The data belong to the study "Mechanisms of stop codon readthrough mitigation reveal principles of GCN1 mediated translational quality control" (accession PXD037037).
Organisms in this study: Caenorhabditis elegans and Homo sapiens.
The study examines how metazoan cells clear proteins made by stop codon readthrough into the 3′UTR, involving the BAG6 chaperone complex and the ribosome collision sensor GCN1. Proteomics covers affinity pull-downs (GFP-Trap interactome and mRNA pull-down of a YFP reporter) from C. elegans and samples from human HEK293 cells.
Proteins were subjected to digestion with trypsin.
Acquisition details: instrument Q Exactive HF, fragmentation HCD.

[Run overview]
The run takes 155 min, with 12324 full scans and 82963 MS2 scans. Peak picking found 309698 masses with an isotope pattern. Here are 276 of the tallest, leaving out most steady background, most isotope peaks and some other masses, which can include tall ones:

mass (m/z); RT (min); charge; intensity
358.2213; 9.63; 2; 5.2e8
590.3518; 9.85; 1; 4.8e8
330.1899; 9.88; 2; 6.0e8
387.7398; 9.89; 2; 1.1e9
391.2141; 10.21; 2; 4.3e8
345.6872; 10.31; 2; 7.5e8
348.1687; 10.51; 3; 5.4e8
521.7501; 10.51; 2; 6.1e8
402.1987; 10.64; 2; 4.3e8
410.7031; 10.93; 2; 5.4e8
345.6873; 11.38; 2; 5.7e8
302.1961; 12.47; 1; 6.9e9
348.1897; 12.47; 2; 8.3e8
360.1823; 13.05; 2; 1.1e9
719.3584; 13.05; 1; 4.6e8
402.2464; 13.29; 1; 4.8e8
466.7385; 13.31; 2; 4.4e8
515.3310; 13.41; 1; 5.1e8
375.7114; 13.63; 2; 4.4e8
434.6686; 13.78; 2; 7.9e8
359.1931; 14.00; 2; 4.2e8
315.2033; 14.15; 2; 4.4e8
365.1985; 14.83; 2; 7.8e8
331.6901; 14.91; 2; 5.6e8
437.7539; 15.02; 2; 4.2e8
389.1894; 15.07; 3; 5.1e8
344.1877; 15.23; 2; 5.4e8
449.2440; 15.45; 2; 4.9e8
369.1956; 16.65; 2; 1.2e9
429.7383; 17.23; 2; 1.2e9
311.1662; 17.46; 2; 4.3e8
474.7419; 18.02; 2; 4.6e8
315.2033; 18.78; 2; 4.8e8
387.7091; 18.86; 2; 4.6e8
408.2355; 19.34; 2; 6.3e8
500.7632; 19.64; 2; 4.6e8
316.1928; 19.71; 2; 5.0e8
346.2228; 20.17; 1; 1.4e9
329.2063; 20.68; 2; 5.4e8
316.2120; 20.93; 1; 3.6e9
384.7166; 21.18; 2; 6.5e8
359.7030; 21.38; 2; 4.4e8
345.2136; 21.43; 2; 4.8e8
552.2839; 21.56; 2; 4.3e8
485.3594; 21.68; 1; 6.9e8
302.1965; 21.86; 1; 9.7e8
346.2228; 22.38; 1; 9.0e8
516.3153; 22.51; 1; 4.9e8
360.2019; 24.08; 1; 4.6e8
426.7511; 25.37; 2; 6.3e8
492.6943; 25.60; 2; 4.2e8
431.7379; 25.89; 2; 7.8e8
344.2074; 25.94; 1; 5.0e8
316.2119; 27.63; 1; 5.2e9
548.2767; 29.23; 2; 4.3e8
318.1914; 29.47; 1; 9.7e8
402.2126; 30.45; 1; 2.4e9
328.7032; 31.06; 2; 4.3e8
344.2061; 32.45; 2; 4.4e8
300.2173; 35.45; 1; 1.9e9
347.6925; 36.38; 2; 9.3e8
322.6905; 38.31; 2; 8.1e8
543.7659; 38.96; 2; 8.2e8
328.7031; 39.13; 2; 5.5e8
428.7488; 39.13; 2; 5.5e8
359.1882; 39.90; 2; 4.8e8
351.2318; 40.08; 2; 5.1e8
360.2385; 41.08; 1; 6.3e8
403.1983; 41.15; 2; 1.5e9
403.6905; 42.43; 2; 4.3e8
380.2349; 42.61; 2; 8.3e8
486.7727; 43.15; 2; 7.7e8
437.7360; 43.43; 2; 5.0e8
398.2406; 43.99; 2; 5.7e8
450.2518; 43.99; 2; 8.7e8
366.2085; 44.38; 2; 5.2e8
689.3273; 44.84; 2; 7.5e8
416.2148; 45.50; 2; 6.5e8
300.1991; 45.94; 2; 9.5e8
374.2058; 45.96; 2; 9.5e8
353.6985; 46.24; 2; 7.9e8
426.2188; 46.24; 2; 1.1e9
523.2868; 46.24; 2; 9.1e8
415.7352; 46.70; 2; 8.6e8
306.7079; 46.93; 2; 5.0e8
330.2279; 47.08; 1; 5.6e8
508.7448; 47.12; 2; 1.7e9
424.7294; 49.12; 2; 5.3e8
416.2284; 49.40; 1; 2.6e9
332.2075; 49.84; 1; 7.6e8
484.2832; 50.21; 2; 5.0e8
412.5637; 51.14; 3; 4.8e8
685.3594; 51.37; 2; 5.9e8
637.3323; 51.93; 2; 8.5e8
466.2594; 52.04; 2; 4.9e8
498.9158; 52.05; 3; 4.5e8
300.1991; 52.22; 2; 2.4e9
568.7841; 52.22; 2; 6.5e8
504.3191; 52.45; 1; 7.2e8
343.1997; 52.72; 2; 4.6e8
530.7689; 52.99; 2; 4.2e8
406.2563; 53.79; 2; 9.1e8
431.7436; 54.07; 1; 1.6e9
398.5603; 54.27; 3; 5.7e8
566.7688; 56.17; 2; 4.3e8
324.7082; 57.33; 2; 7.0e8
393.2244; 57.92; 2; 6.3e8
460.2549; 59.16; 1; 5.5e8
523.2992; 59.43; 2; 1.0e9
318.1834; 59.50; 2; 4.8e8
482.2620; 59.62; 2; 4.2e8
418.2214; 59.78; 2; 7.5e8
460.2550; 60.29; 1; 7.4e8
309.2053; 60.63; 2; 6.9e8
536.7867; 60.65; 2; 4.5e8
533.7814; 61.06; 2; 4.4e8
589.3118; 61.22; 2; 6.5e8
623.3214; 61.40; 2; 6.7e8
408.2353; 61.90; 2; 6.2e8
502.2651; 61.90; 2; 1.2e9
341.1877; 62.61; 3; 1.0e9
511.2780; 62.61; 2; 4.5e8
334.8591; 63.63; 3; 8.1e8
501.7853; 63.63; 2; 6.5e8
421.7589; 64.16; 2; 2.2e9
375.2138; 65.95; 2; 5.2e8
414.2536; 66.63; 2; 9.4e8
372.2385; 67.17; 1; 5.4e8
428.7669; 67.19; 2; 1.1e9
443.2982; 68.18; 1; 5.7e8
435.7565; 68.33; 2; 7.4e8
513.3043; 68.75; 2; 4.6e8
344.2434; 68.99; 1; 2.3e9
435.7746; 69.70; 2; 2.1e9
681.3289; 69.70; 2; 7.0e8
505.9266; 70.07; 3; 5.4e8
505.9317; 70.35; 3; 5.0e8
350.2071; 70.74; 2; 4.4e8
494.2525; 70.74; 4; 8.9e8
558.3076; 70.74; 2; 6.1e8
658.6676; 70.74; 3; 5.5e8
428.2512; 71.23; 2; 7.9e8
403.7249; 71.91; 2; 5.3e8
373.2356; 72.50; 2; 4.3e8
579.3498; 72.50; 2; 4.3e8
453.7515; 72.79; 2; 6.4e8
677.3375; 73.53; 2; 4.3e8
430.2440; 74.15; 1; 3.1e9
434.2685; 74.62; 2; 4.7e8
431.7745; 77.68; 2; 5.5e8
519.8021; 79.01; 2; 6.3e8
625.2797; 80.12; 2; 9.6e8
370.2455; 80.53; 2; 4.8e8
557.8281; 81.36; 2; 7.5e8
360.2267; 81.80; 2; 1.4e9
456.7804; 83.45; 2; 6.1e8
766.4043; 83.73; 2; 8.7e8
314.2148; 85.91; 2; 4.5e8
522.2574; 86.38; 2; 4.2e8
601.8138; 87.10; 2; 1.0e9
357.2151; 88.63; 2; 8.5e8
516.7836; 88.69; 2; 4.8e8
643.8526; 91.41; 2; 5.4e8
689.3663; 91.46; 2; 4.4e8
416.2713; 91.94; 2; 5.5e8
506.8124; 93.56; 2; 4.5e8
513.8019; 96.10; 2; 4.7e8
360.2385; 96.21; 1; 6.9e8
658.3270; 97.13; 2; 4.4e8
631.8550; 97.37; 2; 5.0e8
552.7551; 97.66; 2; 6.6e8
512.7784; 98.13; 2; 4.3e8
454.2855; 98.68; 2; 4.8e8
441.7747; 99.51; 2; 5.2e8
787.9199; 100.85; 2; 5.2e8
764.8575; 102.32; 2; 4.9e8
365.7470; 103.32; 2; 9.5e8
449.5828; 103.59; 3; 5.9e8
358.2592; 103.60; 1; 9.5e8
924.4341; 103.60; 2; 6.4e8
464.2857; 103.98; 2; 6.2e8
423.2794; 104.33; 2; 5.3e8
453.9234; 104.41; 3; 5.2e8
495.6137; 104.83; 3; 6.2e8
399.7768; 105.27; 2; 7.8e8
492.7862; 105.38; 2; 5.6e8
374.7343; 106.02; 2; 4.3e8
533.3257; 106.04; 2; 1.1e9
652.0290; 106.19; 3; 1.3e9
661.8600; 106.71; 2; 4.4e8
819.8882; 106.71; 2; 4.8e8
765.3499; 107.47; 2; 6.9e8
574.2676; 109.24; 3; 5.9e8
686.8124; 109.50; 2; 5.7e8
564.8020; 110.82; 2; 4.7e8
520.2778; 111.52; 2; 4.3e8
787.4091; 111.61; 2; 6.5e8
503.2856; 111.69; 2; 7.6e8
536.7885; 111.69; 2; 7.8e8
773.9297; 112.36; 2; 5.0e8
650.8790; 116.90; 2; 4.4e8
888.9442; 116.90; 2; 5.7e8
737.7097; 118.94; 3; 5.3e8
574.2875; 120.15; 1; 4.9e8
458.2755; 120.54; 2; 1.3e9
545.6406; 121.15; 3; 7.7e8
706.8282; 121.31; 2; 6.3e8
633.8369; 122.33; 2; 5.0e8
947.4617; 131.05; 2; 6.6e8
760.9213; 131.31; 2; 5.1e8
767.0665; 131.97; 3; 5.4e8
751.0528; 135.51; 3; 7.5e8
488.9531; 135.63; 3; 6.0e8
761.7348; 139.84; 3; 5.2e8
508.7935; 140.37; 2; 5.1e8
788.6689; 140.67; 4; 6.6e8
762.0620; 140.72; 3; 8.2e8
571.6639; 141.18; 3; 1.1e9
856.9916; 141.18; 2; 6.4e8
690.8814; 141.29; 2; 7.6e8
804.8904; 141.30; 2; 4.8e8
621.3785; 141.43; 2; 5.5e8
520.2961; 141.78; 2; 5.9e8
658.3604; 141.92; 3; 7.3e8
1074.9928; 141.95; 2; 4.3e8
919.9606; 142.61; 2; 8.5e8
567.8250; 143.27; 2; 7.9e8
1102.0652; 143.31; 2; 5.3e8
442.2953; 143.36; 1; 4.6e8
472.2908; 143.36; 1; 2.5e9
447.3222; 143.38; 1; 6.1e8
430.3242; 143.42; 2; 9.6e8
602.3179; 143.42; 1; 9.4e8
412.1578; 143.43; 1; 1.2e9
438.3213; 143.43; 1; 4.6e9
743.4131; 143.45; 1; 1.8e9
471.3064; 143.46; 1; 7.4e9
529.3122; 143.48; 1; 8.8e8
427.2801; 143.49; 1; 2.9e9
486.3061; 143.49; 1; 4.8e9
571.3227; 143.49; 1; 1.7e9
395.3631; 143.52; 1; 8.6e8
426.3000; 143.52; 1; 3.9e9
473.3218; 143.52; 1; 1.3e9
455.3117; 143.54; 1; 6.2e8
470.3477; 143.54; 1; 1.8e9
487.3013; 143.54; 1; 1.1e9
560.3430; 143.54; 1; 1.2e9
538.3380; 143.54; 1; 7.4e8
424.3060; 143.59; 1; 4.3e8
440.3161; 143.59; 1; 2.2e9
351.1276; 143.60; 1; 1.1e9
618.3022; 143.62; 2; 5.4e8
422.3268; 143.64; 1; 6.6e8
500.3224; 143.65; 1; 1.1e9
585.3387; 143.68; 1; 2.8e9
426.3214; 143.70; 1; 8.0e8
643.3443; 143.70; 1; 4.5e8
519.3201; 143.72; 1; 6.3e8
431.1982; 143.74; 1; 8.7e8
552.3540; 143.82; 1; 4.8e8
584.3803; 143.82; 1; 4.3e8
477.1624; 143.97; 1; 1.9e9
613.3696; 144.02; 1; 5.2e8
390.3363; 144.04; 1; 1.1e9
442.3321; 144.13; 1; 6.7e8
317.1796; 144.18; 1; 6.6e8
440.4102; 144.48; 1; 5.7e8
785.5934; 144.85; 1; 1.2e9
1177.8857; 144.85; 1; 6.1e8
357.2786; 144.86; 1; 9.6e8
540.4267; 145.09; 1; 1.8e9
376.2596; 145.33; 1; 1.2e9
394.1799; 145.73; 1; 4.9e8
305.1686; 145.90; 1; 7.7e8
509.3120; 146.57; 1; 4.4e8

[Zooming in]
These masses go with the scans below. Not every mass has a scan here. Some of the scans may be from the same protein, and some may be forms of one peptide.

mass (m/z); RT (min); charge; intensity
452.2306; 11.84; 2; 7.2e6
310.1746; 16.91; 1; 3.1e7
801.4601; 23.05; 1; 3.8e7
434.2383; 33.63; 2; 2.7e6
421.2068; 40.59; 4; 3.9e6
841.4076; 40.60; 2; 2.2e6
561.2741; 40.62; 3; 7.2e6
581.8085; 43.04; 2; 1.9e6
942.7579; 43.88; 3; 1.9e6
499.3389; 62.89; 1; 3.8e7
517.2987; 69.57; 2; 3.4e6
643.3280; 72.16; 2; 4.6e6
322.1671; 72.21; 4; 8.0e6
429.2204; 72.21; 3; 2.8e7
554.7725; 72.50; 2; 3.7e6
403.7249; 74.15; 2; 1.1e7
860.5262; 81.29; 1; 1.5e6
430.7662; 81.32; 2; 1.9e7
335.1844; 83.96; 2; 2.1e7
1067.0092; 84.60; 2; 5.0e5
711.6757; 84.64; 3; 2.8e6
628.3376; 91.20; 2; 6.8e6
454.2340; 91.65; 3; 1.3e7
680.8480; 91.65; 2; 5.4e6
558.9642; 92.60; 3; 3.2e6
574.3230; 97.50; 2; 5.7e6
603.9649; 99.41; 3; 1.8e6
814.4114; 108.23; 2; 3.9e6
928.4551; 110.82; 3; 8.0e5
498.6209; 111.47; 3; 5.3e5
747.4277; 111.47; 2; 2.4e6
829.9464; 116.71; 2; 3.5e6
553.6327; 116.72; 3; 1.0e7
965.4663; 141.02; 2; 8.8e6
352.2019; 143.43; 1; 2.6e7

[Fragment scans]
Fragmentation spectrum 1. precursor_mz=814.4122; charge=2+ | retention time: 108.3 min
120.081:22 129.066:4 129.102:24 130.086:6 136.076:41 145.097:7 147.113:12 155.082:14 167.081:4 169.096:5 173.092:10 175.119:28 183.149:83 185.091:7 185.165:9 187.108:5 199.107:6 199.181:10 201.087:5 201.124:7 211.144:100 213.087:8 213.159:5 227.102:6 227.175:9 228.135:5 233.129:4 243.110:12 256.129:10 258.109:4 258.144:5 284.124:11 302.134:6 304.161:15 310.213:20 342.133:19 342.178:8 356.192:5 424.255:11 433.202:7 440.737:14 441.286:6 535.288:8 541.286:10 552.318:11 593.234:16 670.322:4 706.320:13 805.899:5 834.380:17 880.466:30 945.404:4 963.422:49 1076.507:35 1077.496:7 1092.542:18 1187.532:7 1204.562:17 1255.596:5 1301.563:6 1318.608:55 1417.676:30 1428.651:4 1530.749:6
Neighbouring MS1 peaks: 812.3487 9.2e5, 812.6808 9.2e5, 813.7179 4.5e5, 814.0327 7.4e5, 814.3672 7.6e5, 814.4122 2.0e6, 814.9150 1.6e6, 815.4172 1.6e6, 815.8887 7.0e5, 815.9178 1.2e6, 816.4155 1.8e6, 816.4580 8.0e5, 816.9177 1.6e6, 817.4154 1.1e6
Sequences that fit:
1. PLVNQIEQIC[+57.0215]EER (secure)
Fragment annotation:
175.119  y1
183.149  a2
185.165  int(LV-CO)
211.144  b2
213.159  int(LV)
243.110  int(NQ)
258.109  int(EQ)
304.161  y2
310.213  b3
342.178  int(VNQ)
356.192  int(NQI)
424.255  b4
433.202  y3
535.288  b5-NH3
552.318  b5
593.234  y4
706.320  y5
805.899  p-NH3^2
834.380  y6
945.404  y7-H2O
963.422  y7
1076.507  y8
1187.532  y9-NH3
1204.562  y9
1318.608  y10
1417.676  y11
1530.749  y12

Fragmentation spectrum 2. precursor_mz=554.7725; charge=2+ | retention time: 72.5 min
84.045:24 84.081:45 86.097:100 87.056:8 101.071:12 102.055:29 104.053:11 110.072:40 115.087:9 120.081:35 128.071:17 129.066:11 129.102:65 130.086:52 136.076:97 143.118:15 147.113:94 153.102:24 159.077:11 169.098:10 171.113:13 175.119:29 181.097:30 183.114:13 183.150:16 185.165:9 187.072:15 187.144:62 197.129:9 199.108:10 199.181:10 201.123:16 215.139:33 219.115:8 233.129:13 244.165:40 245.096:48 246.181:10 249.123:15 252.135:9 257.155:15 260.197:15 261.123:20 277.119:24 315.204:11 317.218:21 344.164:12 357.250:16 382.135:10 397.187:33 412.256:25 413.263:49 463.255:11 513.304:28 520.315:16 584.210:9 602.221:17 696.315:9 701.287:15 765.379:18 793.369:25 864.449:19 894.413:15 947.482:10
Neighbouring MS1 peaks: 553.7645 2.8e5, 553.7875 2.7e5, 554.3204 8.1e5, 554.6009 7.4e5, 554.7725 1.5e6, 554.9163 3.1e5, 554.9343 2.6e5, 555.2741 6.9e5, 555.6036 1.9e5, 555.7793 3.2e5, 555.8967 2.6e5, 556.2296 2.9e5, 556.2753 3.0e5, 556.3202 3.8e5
Sequences that fit:
1. PM[+15.9949]VGFEDAVK (favoured)
2. P[+15.9949]MVGFEDAVK (outside chance)
The site of the modification is ambiguous.
Fragment annotation under the best match:
84.045  E-H2O immonium
84.081  K-NH3 immonium
102.055  E immonium
104.053  M immonium
120.081  F immonium
129.102  y1-H2O
130.086  y1-NH3
147.113  y1
181.097  b2-CH4SO
245.096  b2
246.181  y2
317.218  y3
344.164  b3
765.379  y7
864.449  y8
947.482  y9-CH4SO

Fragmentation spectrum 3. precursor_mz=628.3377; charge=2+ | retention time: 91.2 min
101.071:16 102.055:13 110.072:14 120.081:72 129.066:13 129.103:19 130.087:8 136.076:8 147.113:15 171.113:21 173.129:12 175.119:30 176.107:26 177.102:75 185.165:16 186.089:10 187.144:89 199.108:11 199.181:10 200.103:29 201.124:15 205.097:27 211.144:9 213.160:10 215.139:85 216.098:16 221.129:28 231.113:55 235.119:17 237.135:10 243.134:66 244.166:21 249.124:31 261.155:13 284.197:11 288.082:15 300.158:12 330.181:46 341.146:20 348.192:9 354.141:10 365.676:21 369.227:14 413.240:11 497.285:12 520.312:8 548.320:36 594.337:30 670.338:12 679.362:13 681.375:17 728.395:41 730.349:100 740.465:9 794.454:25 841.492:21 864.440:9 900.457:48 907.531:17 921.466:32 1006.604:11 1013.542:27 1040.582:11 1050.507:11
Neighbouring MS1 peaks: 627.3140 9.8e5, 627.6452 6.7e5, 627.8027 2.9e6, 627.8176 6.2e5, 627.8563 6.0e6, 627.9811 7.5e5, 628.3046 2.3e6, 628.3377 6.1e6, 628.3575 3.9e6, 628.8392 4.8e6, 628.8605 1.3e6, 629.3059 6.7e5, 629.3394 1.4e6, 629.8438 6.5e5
Sequences that fit:
1. IEIGLPNEQSR (secure)
Fragment annotation:
101.071  Q immonium
102.055  E immonium
175.119  y1
215.139  a2
243.134  b2
284.197  int(IGL)
300.158  int(EIG)
341.146  int(PNE)
365.676  y6^2
413.240  b4
730.349  y6
900.457  y8
1013.542  y9

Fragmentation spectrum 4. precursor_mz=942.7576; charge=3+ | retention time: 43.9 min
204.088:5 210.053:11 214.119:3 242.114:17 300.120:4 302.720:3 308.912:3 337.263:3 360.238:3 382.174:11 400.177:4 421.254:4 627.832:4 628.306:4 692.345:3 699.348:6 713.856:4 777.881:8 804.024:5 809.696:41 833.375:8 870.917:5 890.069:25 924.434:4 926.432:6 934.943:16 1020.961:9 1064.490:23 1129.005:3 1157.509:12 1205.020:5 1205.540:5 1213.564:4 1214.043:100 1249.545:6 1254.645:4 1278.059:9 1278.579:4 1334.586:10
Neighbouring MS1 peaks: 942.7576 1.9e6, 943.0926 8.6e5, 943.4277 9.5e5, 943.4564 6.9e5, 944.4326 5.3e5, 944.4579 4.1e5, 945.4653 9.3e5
Sequences that fit:
1. GTP[+15.9949]GAP[+15.9949]GESGDQGEQGDRGATGIAGPP[+15.9949]GER (favoured)
Fragment annotation:
242.114  int(P[+15.9949]GA)
300.120  int(P[+15.9949]GE)
382.174  b5-H2O
400.177  b5
627.832  y13^2
628.306  y6
699.348  y7
713.856  y15^2
777.881  y16^2
870.917  y18^2
890.069  y28^3
926.432  y19-NH3^2
934.943  y19^2
1020.961  y21^2
1064.490  y22^2
1129.005  y23^2
1157.509  y24^2
1205.020  y25-H2O^2
1205.540  y25-NH3^2
1214.043  y25^2
1249.545  y26^2
1254.645  y13
1278.059  y27^2
1334.586  y28^2

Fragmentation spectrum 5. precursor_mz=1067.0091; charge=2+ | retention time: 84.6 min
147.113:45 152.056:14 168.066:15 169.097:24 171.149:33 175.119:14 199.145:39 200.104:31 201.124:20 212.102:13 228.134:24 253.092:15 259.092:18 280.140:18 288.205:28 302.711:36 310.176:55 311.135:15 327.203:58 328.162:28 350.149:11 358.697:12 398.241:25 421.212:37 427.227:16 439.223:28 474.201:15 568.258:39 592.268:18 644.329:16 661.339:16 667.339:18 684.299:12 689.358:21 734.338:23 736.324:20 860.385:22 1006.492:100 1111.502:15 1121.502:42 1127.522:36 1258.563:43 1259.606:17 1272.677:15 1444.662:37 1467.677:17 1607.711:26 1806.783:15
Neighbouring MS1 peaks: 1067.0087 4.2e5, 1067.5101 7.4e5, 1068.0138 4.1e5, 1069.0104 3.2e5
Sequences that fit:
1. VVQAQYWHDPNQVEEYK (secure)
Fragment annotation:
147.113  y1
171.149  a2
199.145  b2
200.104  int(QA)
212.102  int(PN)
228.134  int(VQ)
253.092  int(HD)
259.092  int(EE)
310.176  y2
327.203  b3
328.162  int(QAQ)
350.149  int(YW)
398.241  b4
421.212  y3-H2O
427.227  int(VQAQ)
439.223  y3
568.258  y4
667.339  y5
689.358  b6
1006.492  y8
1121.502  y9
1127.522  b9
1258.563  y10
1444.662  y11
1607.711  y12
1806.783  y14

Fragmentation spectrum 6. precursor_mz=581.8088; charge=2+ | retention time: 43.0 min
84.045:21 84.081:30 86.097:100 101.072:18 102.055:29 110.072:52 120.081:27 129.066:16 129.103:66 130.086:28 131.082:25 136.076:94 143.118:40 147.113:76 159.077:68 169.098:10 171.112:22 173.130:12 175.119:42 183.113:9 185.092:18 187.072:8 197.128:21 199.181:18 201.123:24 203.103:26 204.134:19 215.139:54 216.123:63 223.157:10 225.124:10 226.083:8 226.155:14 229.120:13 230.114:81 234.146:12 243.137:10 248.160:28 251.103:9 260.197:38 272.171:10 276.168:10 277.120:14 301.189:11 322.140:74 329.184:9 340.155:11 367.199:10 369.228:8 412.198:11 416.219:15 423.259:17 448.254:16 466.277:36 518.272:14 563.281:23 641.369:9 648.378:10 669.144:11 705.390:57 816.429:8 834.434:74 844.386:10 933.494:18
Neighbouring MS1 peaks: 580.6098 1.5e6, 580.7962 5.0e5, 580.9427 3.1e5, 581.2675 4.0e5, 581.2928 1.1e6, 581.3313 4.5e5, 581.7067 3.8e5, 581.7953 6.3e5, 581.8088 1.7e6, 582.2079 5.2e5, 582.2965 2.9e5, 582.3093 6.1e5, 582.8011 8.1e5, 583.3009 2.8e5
Sequences that fit:
1. SAAVEGSIATTR (secure)
Fragment annotation:
84.045  E-H2O immonium
86.097  L/I immonium
102.055  E immonium
131.082  a2
159.077  b2
175.119  y1
230.114  b3
276.168  y2
301.189  a4
329.184  b4
448.254  y4
648.378  y6
705.390  y7
816.429  y8-H2O
834.434  y8
933.494  y9

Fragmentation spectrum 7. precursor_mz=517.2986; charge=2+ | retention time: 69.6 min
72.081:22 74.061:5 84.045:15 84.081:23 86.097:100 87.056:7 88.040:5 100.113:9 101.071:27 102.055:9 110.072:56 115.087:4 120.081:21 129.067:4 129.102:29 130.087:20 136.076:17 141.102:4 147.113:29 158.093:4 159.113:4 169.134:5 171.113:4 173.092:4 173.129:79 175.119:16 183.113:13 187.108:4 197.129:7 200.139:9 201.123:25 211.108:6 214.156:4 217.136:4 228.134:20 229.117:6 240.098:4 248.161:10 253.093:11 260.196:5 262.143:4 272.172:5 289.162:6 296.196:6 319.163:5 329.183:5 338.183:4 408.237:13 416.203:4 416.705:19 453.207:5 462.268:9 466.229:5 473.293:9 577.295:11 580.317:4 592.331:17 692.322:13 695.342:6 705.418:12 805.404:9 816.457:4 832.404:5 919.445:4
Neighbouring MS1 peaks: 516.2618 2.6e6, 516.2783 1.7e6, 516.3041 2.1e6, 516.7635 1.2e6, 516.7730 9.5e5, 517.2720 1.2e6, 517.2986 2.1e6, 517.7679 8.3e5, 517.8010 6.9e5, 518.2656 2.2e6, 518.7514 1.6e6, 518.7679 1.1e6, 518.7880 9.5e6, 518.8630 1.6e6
Sequences that fit:
1. SLQLGSSITK (secure)
Fragment annotation:
74.061  T immonium
84.045  Q-NH3 immonium
84.081  K-NH3 immonium
86.097  L/I immonium
101.071  Q immonium
129.102  y1-H2O
130.087  y1-NH3
147.113  y1
173.129  a2
183.113  b2-H2O
201.123  b2
248.161  y2
329.183  b3
408.237  y8-H2O^2
592.331  y6
705.418  y7

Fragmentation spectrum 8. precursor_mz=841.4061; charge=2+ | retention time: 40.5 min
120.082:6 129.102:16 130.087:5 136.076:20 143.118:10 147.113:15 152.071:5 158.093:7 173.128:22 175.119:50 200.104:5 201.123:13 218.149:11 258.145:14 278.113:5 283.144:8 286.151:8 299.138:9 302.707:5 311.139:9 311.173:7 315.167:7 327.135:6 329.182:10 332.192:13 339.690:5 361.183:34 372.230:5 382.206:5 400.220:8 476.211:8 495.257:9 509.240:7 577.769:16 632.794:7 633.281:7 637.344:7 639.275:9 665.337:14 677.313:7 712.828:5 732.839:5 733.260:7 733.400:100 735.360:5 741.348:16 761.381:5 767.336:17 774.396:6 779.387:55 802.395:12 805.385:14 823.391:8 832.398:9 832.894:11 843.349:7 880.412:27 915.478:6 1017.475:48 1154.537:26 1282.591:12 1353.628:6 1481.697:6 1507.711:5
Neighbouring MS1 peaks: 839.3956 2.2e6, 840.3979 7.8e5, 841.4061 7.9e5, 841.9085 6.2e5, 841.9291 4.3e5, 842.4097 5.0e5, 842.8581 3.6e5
Sequences that fit:
1. SLGAAQHHLQYDADR (secure)
Fragment annotation:
136.076  Y immonium
158.093  y1-NH3
173.128  a2
175.119  y1
200.104  int(AQ)
201.123  b2
258.145  b3
311.173  b4-H2O
329.182  b4
361.183  y3
382.206  b5-H2O
400.220  b5
476.211  y4
509.240  y8^2
577.769  y9^2
632.794  y10-H2O^2
633.281  y10-NH3^2
637.344  a7
639.275  y5
665.337  b7
677.313  y11^2
732.839  y13-NH3^2
741.348  y13^2
767.336  y6
774.396  a8
802.395  b8
832.398  p-H2O^2
832.894  p-NH3^2
880.412  y7
915.478  b9
1017.475  y8
1154.537  y9
1282.591  y10
1353.628  y11
1481.697  y13

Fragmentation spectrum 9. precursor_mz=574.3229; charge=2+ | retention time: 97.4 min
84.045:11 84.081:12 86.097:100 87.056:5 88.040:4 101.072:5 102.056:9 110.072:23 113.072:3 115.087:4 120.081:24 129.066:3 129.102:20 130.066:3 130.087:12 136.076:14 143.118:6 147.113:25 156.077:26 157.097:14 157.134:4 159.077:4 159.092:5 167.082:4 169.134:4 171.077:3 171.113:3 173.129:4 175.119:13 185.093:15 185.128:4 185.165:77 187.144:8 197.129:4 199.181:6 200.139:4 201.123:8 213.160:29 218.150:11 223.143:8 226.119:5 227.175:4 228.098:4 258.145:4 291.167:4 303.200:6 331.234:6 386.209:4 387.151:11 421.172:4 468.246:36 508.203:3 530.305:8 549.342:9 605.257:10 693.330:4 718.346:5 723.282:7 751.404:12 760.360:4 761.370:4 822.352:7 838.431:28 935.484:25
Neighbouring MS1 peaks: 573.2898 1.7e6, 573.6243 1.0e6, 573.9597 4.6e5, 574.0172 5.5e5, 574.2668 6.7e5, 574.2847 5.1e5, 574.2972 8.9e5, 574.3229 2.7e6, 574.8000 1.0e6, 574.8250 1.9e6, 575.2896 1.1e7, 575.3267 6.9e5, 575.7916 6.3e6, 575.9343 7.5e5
Sequences that fit:
1. VLPSSDFALAK (secure)
Fragment annotation:
84.081  K-NH3 immonium
86.097  L/I immonium
88.040  D immonium
120.081  F immonium
129.102  y1-H2O
130.087  y1-NH3
147.113  y1
157.097  int(PS-CO)
157.134  int(AL-CO)
167.082  int(PS-H2O)
185.093  int(PS)
185.128  int(AL)
185.165  a2
200.139  y2-H2O
201.123  y2-NH3
213.160  b2
218.150  y2
331.234  y3
387.151  int(PSSD)
421.172  int(SDFA)
468.246  y9^2
549.342  y5
605.257  int(PSSDFA)
751.404  y7
838.431  y8
935.484  y9

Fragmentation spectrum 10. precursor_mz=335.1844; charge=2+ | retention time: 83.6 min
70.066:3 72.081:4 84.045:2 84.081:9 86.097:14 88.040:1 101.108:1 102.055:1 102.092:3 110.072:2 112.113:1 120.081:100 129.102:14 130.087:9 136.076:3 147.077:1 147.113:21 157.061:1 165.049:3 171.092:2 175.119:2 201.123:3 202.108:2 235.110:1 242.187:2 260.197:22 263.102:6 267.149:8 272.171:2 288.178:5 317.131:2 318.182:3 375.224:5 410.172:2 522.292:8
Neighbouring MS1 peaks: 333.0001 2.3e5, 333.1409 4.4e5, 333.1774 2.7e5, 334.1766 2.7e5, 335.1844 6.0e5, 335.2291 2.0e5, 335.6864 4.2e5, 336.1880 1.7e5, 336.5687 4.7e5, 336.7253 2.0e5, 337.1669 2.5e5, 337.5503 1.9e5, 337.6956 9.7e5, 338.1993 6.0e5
Sequences that fit: no confident match

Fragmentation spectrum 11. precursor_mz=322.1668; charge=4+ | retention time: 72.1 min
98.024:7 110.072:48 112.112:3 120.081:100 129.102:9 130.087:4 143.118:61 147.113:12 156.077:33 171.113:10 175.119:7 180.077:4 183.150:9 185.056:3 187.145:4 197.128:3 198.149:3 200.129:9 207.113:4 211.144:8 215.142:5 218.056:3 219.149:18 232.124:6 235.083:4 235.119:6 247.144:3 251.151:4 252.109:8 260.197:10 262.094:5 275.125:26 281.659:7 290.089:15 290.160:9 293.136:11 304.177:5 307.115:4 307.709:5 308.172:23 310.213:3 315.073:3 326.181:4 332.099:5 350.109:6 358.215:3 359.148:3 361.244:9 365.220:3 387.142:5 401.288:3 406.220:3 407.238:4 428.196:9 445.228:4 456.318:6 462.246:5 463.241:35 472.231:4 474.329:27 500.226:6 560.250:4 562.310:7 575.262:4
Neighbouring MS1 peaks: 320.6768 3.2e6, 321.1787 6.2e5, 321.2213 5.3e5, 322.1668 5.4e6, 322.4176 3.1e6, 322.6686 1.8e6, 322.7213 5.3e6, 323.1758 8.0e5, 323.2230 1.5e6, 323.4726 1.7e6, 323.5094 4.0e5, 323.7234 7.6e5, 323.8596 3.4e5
Sequences that fit:
1. DNHPLFVGLHH (secure)
Fragment annotation:
110.072  H immonium
120.081  F immonium
156.077  y1
232.124  y4^2
275.125  y2-H2O
281.659  y5^2
293.136  y2
308.172  int(GLH)
350.109  b3-NH3
358.215  int(PLF)
406.220  y3
407.238  int(VGLH)
445.228  y4-H2O
462.246  int(NHPL)
463.241  y4
560.250  b5-NH3
562.310  y5

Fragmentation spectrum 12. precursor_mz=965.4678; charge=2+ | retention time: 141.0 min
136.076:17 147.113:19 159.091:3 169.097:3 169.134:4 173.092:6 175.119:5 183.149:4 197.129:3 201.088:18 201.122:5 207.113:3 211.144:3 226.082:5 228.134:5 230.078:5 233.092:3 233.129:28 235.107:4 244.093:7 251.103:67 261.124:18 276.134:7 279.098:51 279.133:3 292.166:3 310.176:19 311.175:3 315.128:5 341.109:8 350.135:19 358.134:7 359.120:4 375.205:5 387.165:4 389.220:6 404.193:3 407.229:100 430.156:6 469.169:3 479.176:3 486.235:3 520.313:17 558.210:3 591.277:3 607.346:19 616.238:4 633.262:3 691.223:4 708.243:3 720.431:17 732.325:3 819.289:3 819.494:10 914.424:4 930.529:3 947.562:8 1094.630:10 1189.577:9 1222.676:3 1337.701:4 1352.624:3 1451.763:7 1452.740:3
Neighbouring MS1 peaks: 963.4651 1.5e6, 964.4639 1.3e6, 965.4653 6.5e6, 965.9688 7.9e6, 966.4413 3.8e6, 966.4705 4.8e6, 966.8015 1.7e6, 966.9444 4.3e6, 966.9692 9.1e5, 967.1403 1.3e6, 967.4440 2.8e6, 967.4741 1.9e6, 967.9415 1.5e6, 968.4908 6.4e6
Sequences that fit:
1. DYAENDQFQVLSLPYK (secure)
Fragment annotation:
136.076  Y immonium
147.113  y1
173.092  int(AE-CO)
183.149  int(LP-CO)
201.088  int(AE)
201.122  int(LS)
207.113  int(YA-CO)
211.144  int(LP)
226.082  int(EN-H2O)
228.134  int(QV)
230.078  int(ND)
233.129  int(PY-CO)
235.107  int(YA)
244.093  int(EN)
251.103  a2
261.124  int(PY)
276.134  int(QF)
279.098  b2
292.166  y2-H2O
310.176  y2
315.128  int(AEN)
341.109  int(END-H2O)
350.135  b3
358.134  int(NDQ)
359.120  int(END)
375.205  int(FQV)
389.220  y3-H2O
404.193  int(QFQ)
407.229  y3
430.156  int(AEND)
479.176  b4
520.313  y4
607.346  y5
691.223  b6-NH3
708.243  b6
720.431  y6
819.289  b7-NH3
819.494  y7
930.529  y8-NH3
947.562  y8
1094.630  y9
1222.676  y10
1337.701  y11
1451.763  y12

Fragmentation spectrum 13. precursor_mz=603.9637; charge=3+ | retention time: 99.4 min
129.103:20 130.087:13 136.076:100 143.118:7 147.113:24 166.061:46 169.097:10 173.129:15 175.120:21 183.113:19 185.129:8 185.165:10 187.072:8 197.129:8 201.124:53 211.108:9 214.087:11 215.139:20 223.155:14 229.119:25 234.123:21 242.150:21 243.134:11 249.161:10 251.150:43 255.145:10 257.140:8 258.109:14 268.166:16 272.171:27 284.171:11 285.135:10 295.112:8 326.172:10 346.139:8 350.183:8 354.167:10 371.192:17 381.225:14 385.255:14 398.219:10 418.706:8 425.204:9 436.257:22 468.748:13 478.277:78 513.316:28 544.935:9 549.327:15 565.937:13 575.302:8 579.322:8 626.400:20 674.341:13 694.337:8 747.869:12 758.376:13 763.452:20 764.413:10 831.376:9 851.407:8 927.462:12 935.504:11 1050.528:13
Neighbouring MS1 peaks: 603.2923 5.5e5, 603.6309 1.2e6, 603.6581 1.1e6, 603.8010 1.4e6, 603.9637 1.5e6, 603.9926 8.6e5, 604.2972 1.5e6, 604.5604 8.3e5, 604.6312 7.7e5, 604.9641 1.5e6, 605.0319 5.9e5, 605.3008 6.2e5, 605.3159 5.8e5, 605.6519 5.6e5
Sequences that fit:
1. IHFM[+15.9949]DVDGDHLQIPR as its M+1 isotope (secure)
Fragment annotation:
175.120  y1
223.155  a2
251.150  b2
255.145  y2-NH3
272.171  y2
385.255  y3
398.219  b3
513.316  y4
565.937  y14^3
575.302  y10^2
626.400  y5
763.452  y6
935.504  y8
1050.528  y9

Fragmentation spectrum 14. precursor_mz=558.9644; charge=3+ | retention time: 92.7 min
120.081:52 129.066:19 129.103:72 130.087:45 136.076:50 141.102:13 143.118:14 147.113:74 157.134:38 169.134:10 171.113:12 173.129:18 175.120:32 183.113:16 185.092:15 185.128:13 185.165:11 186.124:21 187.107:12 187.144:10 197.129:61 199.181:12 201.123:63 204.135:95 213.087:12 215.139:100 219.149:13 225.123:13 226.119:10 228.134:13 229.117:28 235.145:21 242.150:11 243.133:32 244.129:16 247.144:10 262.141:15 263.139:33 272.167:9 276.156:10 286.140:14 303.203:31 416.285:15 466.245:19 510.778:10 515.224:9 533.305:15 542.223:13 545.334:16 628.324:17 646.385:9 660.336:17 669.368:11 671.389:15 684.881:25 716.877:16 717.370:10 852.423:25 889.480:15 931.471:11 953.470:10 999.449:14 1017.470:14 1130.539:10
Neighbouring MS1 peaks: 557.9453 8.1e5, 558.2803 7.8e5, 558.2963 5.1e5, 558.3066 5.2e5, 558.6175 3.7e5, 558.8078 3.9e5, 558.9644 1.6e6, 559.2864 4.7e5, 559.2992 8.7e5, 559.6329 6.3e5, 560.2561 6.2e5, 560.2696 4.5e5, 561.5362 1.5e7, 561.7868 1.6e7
Sequences that fit:
1. EILNREDM[+15.9949]IELVGK (secure)
Fragment annotation:
129.103  y1-H2O
130.087  y1-NH3
147.113  y1
186.124  y2-H2O
187.107  y2-NH3
204.135  y2
215.139  a2
225.123  b2-H2O
243.133  b2
303.203  y3
416.285  y4
515.224  int(NRED)
545.334  y5
660.336  y11^2
684.881  y12-CH4SO^2
716.877  y12^2
852.423  b7-H2O
953.470  b8-CH4SO
999.449  b8-H2O
1017.470  b8

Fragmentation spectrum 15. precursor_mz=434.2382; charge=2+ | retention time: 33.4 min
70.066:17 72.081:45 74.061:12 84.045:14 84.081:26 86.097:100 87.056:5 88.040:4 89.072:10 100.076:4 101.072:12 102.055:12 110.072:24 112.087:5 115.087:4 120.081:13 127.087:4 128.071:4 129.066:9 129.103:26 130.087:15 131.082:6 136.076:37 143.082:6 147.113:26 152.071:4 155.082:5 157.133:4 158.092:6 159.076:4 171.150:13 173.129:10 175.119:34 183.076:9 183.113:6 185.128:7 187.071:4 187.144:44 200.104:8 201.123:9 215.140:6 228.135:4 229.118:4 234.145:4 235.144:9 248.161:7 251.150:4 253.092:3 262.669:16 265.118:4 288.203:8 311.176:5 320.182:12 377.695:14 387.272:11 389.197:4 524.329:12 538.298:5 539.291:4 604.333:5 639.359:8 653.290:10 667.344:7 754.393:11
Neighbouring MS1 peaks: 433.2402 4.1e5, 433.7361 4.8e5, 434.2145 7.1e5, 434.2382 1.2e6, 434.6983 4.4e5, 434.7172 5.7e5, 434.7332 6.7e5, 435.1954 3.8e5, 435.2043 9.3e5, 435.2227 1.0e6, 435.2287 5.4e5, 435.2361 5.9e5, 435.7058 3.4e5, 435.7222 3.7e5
Sequences that fit:
1. LDDHVIR (secure)
Fragment annotation:
72.081  V immonium
86.097  L/I immonium
88.040  D immonium
110.072  H immonium
112.087  R-NH3 immonium
158.092  y1-NH3
175.119  y1
201.123  a2
229.118  b2
253.092  int(DH)
262.669  y4^2
288.203  y2
311.176  y5-H2O^2
320.182  y5^2
377.695  y6^2
387.272  y3
524.329  y4
639.359  y5

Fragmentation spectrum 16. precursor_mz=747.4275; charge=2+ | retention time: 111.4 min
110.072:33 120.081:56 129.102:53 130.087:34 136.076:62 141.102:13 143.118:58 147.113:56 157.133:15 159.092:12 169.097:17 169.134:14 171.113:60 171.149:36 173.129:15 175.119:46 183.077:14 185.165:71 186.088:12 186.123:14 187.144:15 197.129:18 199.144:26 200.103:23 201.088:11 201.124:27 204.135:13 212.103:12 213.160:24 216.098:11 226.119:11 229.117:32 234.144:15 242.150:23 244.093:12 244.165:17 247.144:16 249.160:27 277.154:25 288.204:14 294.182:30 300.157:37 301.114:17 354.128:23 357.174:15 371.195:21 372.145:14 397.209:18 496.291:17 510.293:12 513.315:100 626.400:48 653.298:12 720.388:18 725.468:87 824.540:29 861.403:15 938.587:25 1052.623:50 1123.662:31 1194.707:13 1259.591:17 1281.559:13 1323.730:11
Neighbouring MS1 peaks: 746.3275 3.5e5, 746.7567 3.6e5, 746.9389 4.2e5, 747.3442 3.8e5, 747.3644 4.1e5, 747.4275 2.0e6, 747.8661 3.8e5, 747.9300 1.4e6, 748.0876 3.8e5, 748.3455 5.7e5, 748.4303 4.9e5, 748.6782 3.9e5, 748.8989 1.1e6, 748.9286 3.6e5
Sequences that fit:
1. AVEAANNVVLPQLR (secure)
Fragment annotation:
143.118  a2
171.113  b2
175.119  y1
288.204  y2
300.157  b3
371.195  b4
496.291  y4-NH3
513.315  y4
626.400  y5
725.468  y6
824.540  y7
938.587  y8
1052.623  y9
1123.662  y10
1194.707  y11
1323.730  y12

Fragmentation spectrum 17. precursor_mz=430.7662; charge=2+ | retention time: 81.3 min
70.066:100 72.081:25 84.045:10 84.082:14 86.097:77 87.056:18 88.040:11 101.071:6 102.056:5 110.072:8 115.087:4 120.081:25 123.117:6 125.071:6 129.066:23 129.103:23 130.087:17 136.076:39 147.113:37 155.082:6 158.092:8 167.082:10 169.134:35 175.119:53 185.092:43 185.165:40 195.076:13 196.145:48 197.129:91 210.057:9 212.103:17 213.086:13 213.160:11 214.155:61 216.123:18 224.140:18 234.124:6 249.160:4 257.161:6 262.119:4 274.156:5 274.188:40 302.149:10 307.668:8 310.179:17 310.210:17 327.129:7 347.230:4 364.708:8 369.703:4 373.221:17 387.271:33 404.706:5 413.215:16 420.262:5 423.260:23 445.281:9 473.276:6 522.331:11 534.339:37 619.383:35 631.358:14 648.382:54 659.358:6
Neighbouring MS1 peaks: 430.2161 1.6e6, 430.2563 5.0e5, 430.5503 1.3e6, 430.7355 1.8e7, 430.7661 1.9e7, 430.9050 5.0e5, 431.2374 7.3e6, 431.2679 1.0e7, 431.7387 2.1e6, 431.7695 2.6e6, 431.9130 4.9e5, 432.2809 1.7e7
Sequences that fit:
1. QIPVLYK (secure)
Fragment annotation:
70.066  P immonium
72.081  V immonium
84.045  Q-NH3 immonium
84.082  K-NH3 immonium
86.097  L/I immonium
101.071  a1
129.103  y1-H2O
130.087  y1-NH3
136.076  Y immonium
147.113  y1
214.155  a2
224.140  b2-H2O
310.179  y2
420.262  b4-H2O
423.260  y3
473.276  int(PVLY)
522.331  y4
619.383  y5
Likely co-fragmented peptide: DPNFLVR (2+, m/z 430.74): y1 175.119, b2 213.086, y2 274.188, b3 327.129, y3 387.271, y4 534.339, y5 648.382

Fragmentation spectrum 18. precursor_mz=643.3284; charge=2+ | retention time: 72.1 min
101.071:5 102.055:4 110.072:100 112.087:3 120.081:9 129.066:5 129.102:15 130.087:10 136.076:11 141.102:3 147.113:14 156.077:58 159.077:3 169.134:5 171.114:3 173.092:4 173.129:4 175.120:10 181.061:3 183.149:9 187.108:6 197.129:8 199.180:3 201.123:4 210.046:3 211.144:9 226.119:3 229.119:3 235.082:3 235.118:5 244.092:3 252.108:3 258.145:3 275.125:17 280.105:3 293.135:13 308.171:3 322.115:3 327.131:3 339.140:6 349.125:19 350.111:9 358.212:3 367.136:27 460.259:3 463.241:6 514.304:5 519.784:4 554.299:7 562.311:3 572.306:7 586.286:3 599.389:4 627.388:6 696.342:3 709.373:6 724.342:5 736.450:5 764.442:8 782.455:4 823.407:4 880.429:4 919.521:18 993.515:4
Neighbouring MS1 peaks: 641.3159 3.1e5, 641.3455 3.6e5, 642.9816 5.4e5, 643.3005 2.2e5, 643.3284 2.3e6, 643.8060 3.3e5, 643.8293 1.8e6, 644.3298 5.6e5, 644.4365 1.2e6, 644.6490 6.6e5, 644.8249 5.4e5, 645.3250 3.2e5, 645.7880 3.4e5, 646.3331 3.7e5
The same neutral mass as scan 11, in a different charge state and at about the same time. Recurring here: scan 11's y1, y2, y4 and y5.
Sequences that fit:
1. DNHPLFVGLHH (secure)
Fragment annotation:
110.072  H immonium
120.081  F immonium
156.077  y1
171.114  int(GL)
183.149  int(PL-CO)
211.144  int(PL)
235.118  int(HP)
252.108  int(NH)
275.125  y2-H2O
293.135  y2
308.171  int(GLH)
339.140  a3
349.125  b3-H2O
350.111  b3-NH3
358.212  int(PLF)
367.136  b3
460.259  y8^2
463.241  y4
514.304  int(PLFVG)
562.311  y5
627.388  int(PLFVGL)
696.342  a6
709.373  y6
724.342  b6
823.407  b7
880.429  b8
919.521  y8
993.515  b9

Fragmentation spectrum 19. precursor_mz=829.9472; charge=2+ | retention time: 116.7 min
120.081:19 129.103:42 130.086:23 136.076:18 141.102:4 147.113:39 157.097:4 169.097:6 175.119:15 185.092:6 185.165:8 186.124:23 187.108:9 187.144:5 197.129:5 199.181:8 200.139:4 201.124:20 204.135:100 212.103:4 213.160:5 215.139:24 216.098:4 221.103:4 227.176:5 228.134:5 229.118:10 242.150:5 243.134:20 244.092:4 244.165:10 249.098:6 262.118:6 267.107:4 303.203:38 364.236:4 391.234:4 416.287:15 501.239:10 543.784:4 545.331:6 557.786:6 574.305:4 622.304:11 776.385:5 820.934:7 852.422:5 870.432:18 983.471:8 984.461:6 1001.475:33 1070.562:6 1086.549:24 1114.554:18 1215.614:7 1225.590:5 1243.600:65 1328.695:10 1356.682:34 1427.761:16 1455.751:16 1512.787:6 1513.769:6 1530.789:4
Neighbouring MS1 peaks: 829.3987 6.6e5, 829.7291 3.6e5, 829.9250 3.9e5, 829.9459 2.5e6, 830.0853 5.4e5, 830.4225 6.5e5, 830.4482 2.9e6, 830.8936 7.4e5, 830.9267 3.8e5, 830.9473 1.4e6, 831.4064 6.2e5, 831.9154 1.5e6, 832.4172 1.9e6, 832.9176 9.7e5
Relative to scan 14, this peptide measures about 15.99 Da lighter. The peaks in common include that scan's b2, y1, y2, y3, y4 and y5. Moved by the same mass: scan 14's b8 to 1001.475.
Sequences that fit:
1. EILNREDMIELVGK (secure)
Fragment annotation:
129.103  y1-H2O
130.086  y1-NH3
147.113  y1
157.097  int(VG)
185.165  int(LV-CO)
186.124  y2-H2O
187.108  y2-NH3
199.181  int(IL-CO)
200.139  int(LN-CO)
204.135  y2
213.160  int(LV)
215.139  a2
227.176  int(IL)
228.134  int(LN)
243.134  b2
303.203  y3
416.287  y4
501.239  b8^2
545.331  y5
557.786  b9^2
622.304  b10^2
820.934  p-H2O^2
852.422  b7-H2O
870.432  b7
983.471  b8-H2O
1001.475  b8
1114.554  b9
1225.590  b10-H2O
1243.600  b10
1328.695  a11
1356.682  b11
1427.761  a12
1455.751  b12
1512.787  b13

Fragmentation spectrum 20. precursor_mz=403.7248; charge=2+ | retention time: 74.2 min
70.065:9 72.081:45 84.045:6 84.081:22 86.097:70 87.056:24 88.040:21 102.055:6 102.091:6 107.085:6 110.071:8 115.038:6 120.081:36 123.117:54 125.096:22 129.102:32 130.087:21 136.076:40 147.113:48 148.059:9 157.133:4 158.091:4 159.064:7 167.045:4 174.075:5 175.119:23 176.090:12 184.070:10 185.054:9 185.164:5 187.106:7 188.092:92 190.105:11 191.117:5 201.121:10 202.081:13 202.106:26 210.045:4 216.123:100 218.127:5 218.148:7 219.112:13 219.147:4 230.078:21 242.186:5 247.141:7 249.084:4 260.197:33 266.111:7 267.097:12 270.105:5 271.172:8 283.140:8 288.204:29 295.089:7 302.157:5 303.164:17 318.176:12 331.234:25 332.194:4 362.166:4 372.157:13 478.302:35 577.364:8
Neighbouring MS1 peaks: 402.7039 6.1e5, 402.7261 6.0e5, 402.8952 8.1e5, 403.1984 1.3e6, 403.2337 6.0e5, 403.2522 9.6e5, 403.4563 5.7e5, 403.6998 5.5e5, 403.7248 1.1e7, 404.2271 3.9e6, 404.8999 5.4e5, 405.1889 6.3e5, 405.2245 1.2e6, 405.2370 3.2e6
Sequences that fit:
1. NDVFALK (secure)
Fragment annotation:
72.081  V immonium
84.081  K-NH3 immonium
86.097  L/I immonium
87.056  a1
88.040  D immonium
120.081  F immonium
129.102  y1-H2O
130.087  y1-NH3
147.113  y1
202.081  a2
230.078  b2
242.186  y2-H2O
260.197  y2
331.234  y3
478.302  y4

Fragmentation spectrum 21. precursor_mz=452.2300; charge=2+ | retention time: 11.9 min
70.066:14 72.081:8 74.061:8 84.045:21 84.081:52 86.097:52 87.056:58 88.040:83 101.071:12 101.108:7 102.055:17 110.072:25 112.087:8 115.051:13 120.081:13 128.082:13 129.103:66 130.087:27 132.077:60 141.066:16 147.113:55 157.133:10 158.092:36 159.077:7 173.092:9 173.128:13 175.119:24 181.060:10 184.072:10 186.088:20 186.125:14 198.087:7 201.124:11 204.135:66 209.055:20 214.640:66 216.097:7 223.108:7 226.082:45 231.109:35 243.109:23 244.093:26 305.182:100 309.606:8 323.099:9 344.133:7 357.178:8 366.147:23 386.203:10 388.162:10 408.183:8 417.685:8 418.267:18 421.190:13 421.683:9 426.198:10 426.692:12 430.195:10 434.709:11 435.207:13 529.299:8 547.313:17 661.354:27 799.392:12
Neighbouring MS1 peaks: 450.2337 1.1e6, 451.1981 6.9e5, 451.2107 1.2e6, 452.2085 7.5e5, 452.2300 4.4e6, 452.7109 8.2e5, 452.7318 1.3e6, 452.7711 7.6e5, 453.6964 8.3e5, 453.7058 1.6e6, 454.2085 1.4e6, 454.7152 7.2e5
Sequences that fit:
1. NQNEITGK (secure)
Fragment annotation:
74.061  T immonium
84.045  E-H2O immonium
84.081  K-NH3 immonium
86.097  L/I immonium
87.056  a1
101.071  Q immonium
101.108  K immonium
102.055  E immonium
129.103  y1-H2O
130.087  y1-NH3
147.113  y1
186.125  y2-H2O
201.124  y4-NH3^2
204.135  y2
226.082  b2-NH3
243.109  b2
305.182  y3
357.178  int(NEI)
386.203  y7-H2O^2
418.267  y4
529.299  y5-H2O
547.313  y5
661.354  y6

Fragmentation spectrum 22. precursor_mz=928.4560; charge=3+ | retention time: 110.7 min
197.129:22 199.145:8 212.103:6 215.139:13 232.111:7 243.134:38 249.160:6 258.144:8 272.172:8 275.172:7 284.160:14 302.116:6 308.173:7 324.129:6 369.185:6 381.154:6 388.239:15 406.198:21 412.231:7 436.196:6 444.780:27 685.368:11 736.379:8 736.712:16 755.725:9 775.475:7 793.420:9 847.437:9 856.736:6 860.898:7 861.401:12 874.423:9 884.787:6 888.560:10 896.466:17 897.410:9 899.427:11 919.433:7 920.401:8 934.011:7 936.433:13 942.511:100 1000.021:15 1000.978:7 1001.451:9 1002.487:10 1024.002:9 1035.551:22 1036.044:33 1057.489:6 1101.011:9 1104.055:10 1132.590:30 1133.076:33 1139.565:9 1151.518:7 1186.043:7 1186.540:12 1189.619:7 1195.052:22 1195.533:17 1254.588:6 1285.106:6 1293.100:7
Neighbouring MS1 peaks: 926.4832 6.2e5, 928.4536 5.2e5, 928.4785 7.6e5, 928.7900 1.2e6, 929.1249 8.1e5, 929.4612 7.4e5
Sequences that fit:
1. VVPVSTSLESNESSIDHFSENLHQK (probable)
Fragment annotation:
199.145  b2
258.144  y2-NH3
275.172  y2
412.231  y3
936.433  y16^2
1057.489  y18^2
1101.011  y19^2
1139.565  y9
1186.043  y21-H2O^2
1186.540  y21-NH3^2
1195.052  y21^2
1254.588  y10
1293.100  y23^2

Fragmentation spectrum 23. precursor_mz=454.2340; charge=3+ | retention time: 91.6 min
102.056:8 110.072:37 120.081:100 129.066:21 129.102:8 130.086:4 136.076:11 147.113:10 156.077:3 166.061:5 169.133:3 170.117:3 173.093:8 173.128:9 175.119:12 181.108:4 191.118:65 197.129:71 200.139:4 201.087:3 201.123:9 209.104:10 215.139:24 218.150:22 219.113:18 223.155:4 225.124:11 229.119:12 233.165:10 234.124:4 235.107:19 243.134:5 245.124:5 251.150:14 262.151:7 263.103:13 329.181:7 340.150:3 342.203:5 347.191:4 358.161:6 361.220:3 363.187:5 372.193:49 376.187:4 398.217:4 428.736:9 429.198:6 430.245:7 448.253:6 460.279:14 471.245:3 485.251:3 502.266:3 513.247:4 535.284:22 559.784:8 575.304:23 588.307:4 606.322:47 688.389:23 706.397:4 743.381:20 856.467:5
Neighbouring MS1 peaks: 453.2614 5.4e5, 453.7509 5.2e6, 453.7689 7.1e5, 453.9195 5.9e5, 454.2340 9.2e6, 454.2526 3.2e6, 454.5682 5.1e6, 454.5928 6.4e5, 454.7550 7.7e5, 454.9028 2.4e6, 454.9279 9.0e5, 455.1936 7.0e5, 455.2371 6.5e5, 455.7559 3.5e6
Sequences that fit:
1. EIDFLHASSVSR (secure)
Fragment annotation:
102.056  a1
110.072  H immonium
120.081  F immonium
175.119  y1
181.108  int(HA-CO)
201.123  int(ID-CO)
209.104  int(HA)
215.139  a2
223.155  int(LH-CO)
225.124  b2-H2O
229.119  int(ID)
235.107  int(DF-CO)
243.134  b2
245.124  y2-NH3
251.150  int(LH)
262.151  y2
263.103  int(DF)
340.150  b3-H2O
358.161  b3
361.220  y3
363.187  y7-H2O^2
372.193  y7^2
376.187  int(IDF)
398.217  int(FLH)
428.736  y8^2
430.245  y4-H2O
448.253  y4
502.266  y9^2
513.247  int(DFLH)
535.284  y5
559.784  y10^2
588.307  y6-H2O
606.322  y6
743.381  y7
856.467  y8

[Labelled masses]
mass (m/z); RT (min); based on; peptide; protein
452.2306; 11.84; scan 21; NQNEITGK; rbm-34
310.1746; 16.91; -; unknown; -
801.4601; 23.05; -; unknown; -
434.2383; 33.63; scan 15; LDDHVIR; rbm-34
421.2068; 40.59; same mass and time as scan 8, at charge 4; SLGAAQHHLQYDADR; spg-7
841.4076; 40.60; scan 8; SLGAAQHHLQYDADR; spg-7
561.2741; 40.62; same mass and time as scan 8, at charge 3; SLGAAQHHLQYDADR; spg-7
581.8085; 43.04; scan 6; SAAVEGSIATTR; ani-1
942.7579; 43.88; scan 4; GTP[+15.9949]GAP[+15.9949]GESGDQGEQGDRGATGIAGPP[+15.9949]GER (uncertain); dpy-17, if the peptide is right
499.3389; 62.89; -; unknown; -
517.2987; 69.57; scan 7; SLQLGSSITK; ppt-1
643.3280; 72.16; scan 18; DNHPLFVGLHH; srp-7
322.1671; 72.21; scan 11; DNHPLFVGLHH; srp-7
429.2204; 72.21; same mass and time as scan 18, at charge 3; DNHPLFVGLHH; srp-7
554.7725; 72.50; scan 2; PM[+15.9949]VGFEDAVK (site uncertain); eif-3.K
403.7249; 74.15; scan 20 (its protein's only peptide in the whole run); NDVFALK; glam-1 (rests on one peptide)
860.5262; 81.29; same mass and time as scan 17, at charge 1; QIPVLYK; spg-7
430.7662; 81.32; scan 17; QIPVLYK; spg-7
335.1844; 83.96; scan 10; unknown; -
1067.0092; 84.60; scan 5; VVQAQYWHDPNQVEEYK; ppt-1
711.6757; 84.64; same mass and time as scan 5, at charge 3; VVQAQYWHDPNQVEEYK; ppt-1
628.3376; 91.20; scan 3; IEIGLPNEQSR; rpt-4
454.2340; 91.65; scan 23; EIDFLHASSVSR; srp-7
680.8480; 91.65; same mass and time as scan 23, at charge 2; EIDFLHASSVSR; srp-7
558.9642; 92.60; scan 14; EILNREDM[+15.9949]IELVGK; spg-7
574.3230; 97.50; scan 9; VLPSSDFALAK; eif-3.K
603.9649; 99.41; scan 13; IHFM[+15.9949]DVDGDHLQIPR as its M+1 isotope; ppt-1
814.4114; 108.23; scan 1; PLVNQIEQIC[+57.0215]EER; sin-3
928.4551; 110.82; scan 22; VVPVSTSLESNESSIDHFSENLHQK; sin-3
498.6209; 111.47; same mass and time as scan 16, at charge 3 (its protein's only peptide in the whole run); AVEAANNVVLPQLR; rsbp-1 (rests on one peptide)
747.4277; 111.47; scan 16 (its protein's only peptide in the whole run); AVEAANNVVLPQLR; rsbp-1 (rests on one peptide)
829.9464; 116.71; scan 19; EILNREDMIELVGK; spg-7
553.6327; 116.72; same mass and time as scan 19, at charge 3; EILNREDMIELVGK; spg-7
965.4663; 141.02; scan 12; DYAENDQFQVLSLPYK; srp-7
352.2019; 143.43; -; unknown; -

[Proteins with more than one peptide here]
- Scans 1 and 22: 2 peptides of Paired amphipathic helix protein sin-3 (sin-3, A5JYW9). These scans cover residues 998-1010 and 1116-1140 of its 1507 residues.
- Scans 2 and 9: 2 peptides of Eukaryotic translation initiation factor 3 subunit K (eif-3.K, Q9XUP3). These scans cover residues 75-85 and 146-155 of its 240 residues.
- Scans 5, 7 and 13: 3 peptides of Palmitoyl-protein thioesterase 1 (ppt-1, Q20390). These scans cover residues 61-70, 171-187 and 271-285 of its 298 residues.
- Scans 8, 14, 17 and 19: 3 peptides of AFG3-like protein spg-7 (spg-7, Q9N3T5). These scans cover residues 201-222 and 719-732 of its 782 residues.
- Scans 11, 12, 18 and 23: 3 peptides of Serpin domain-containing protein (srp-7, A9Z1L1). These scans cover residues 198-225 and 363-373 of its 373 residues.
- Scans 15 and 21: 2 peptides of RRM domain-containing protein (rbm-34, Q95QL3). These scans cover residues 225-231 and 344-351 of its 394 residues.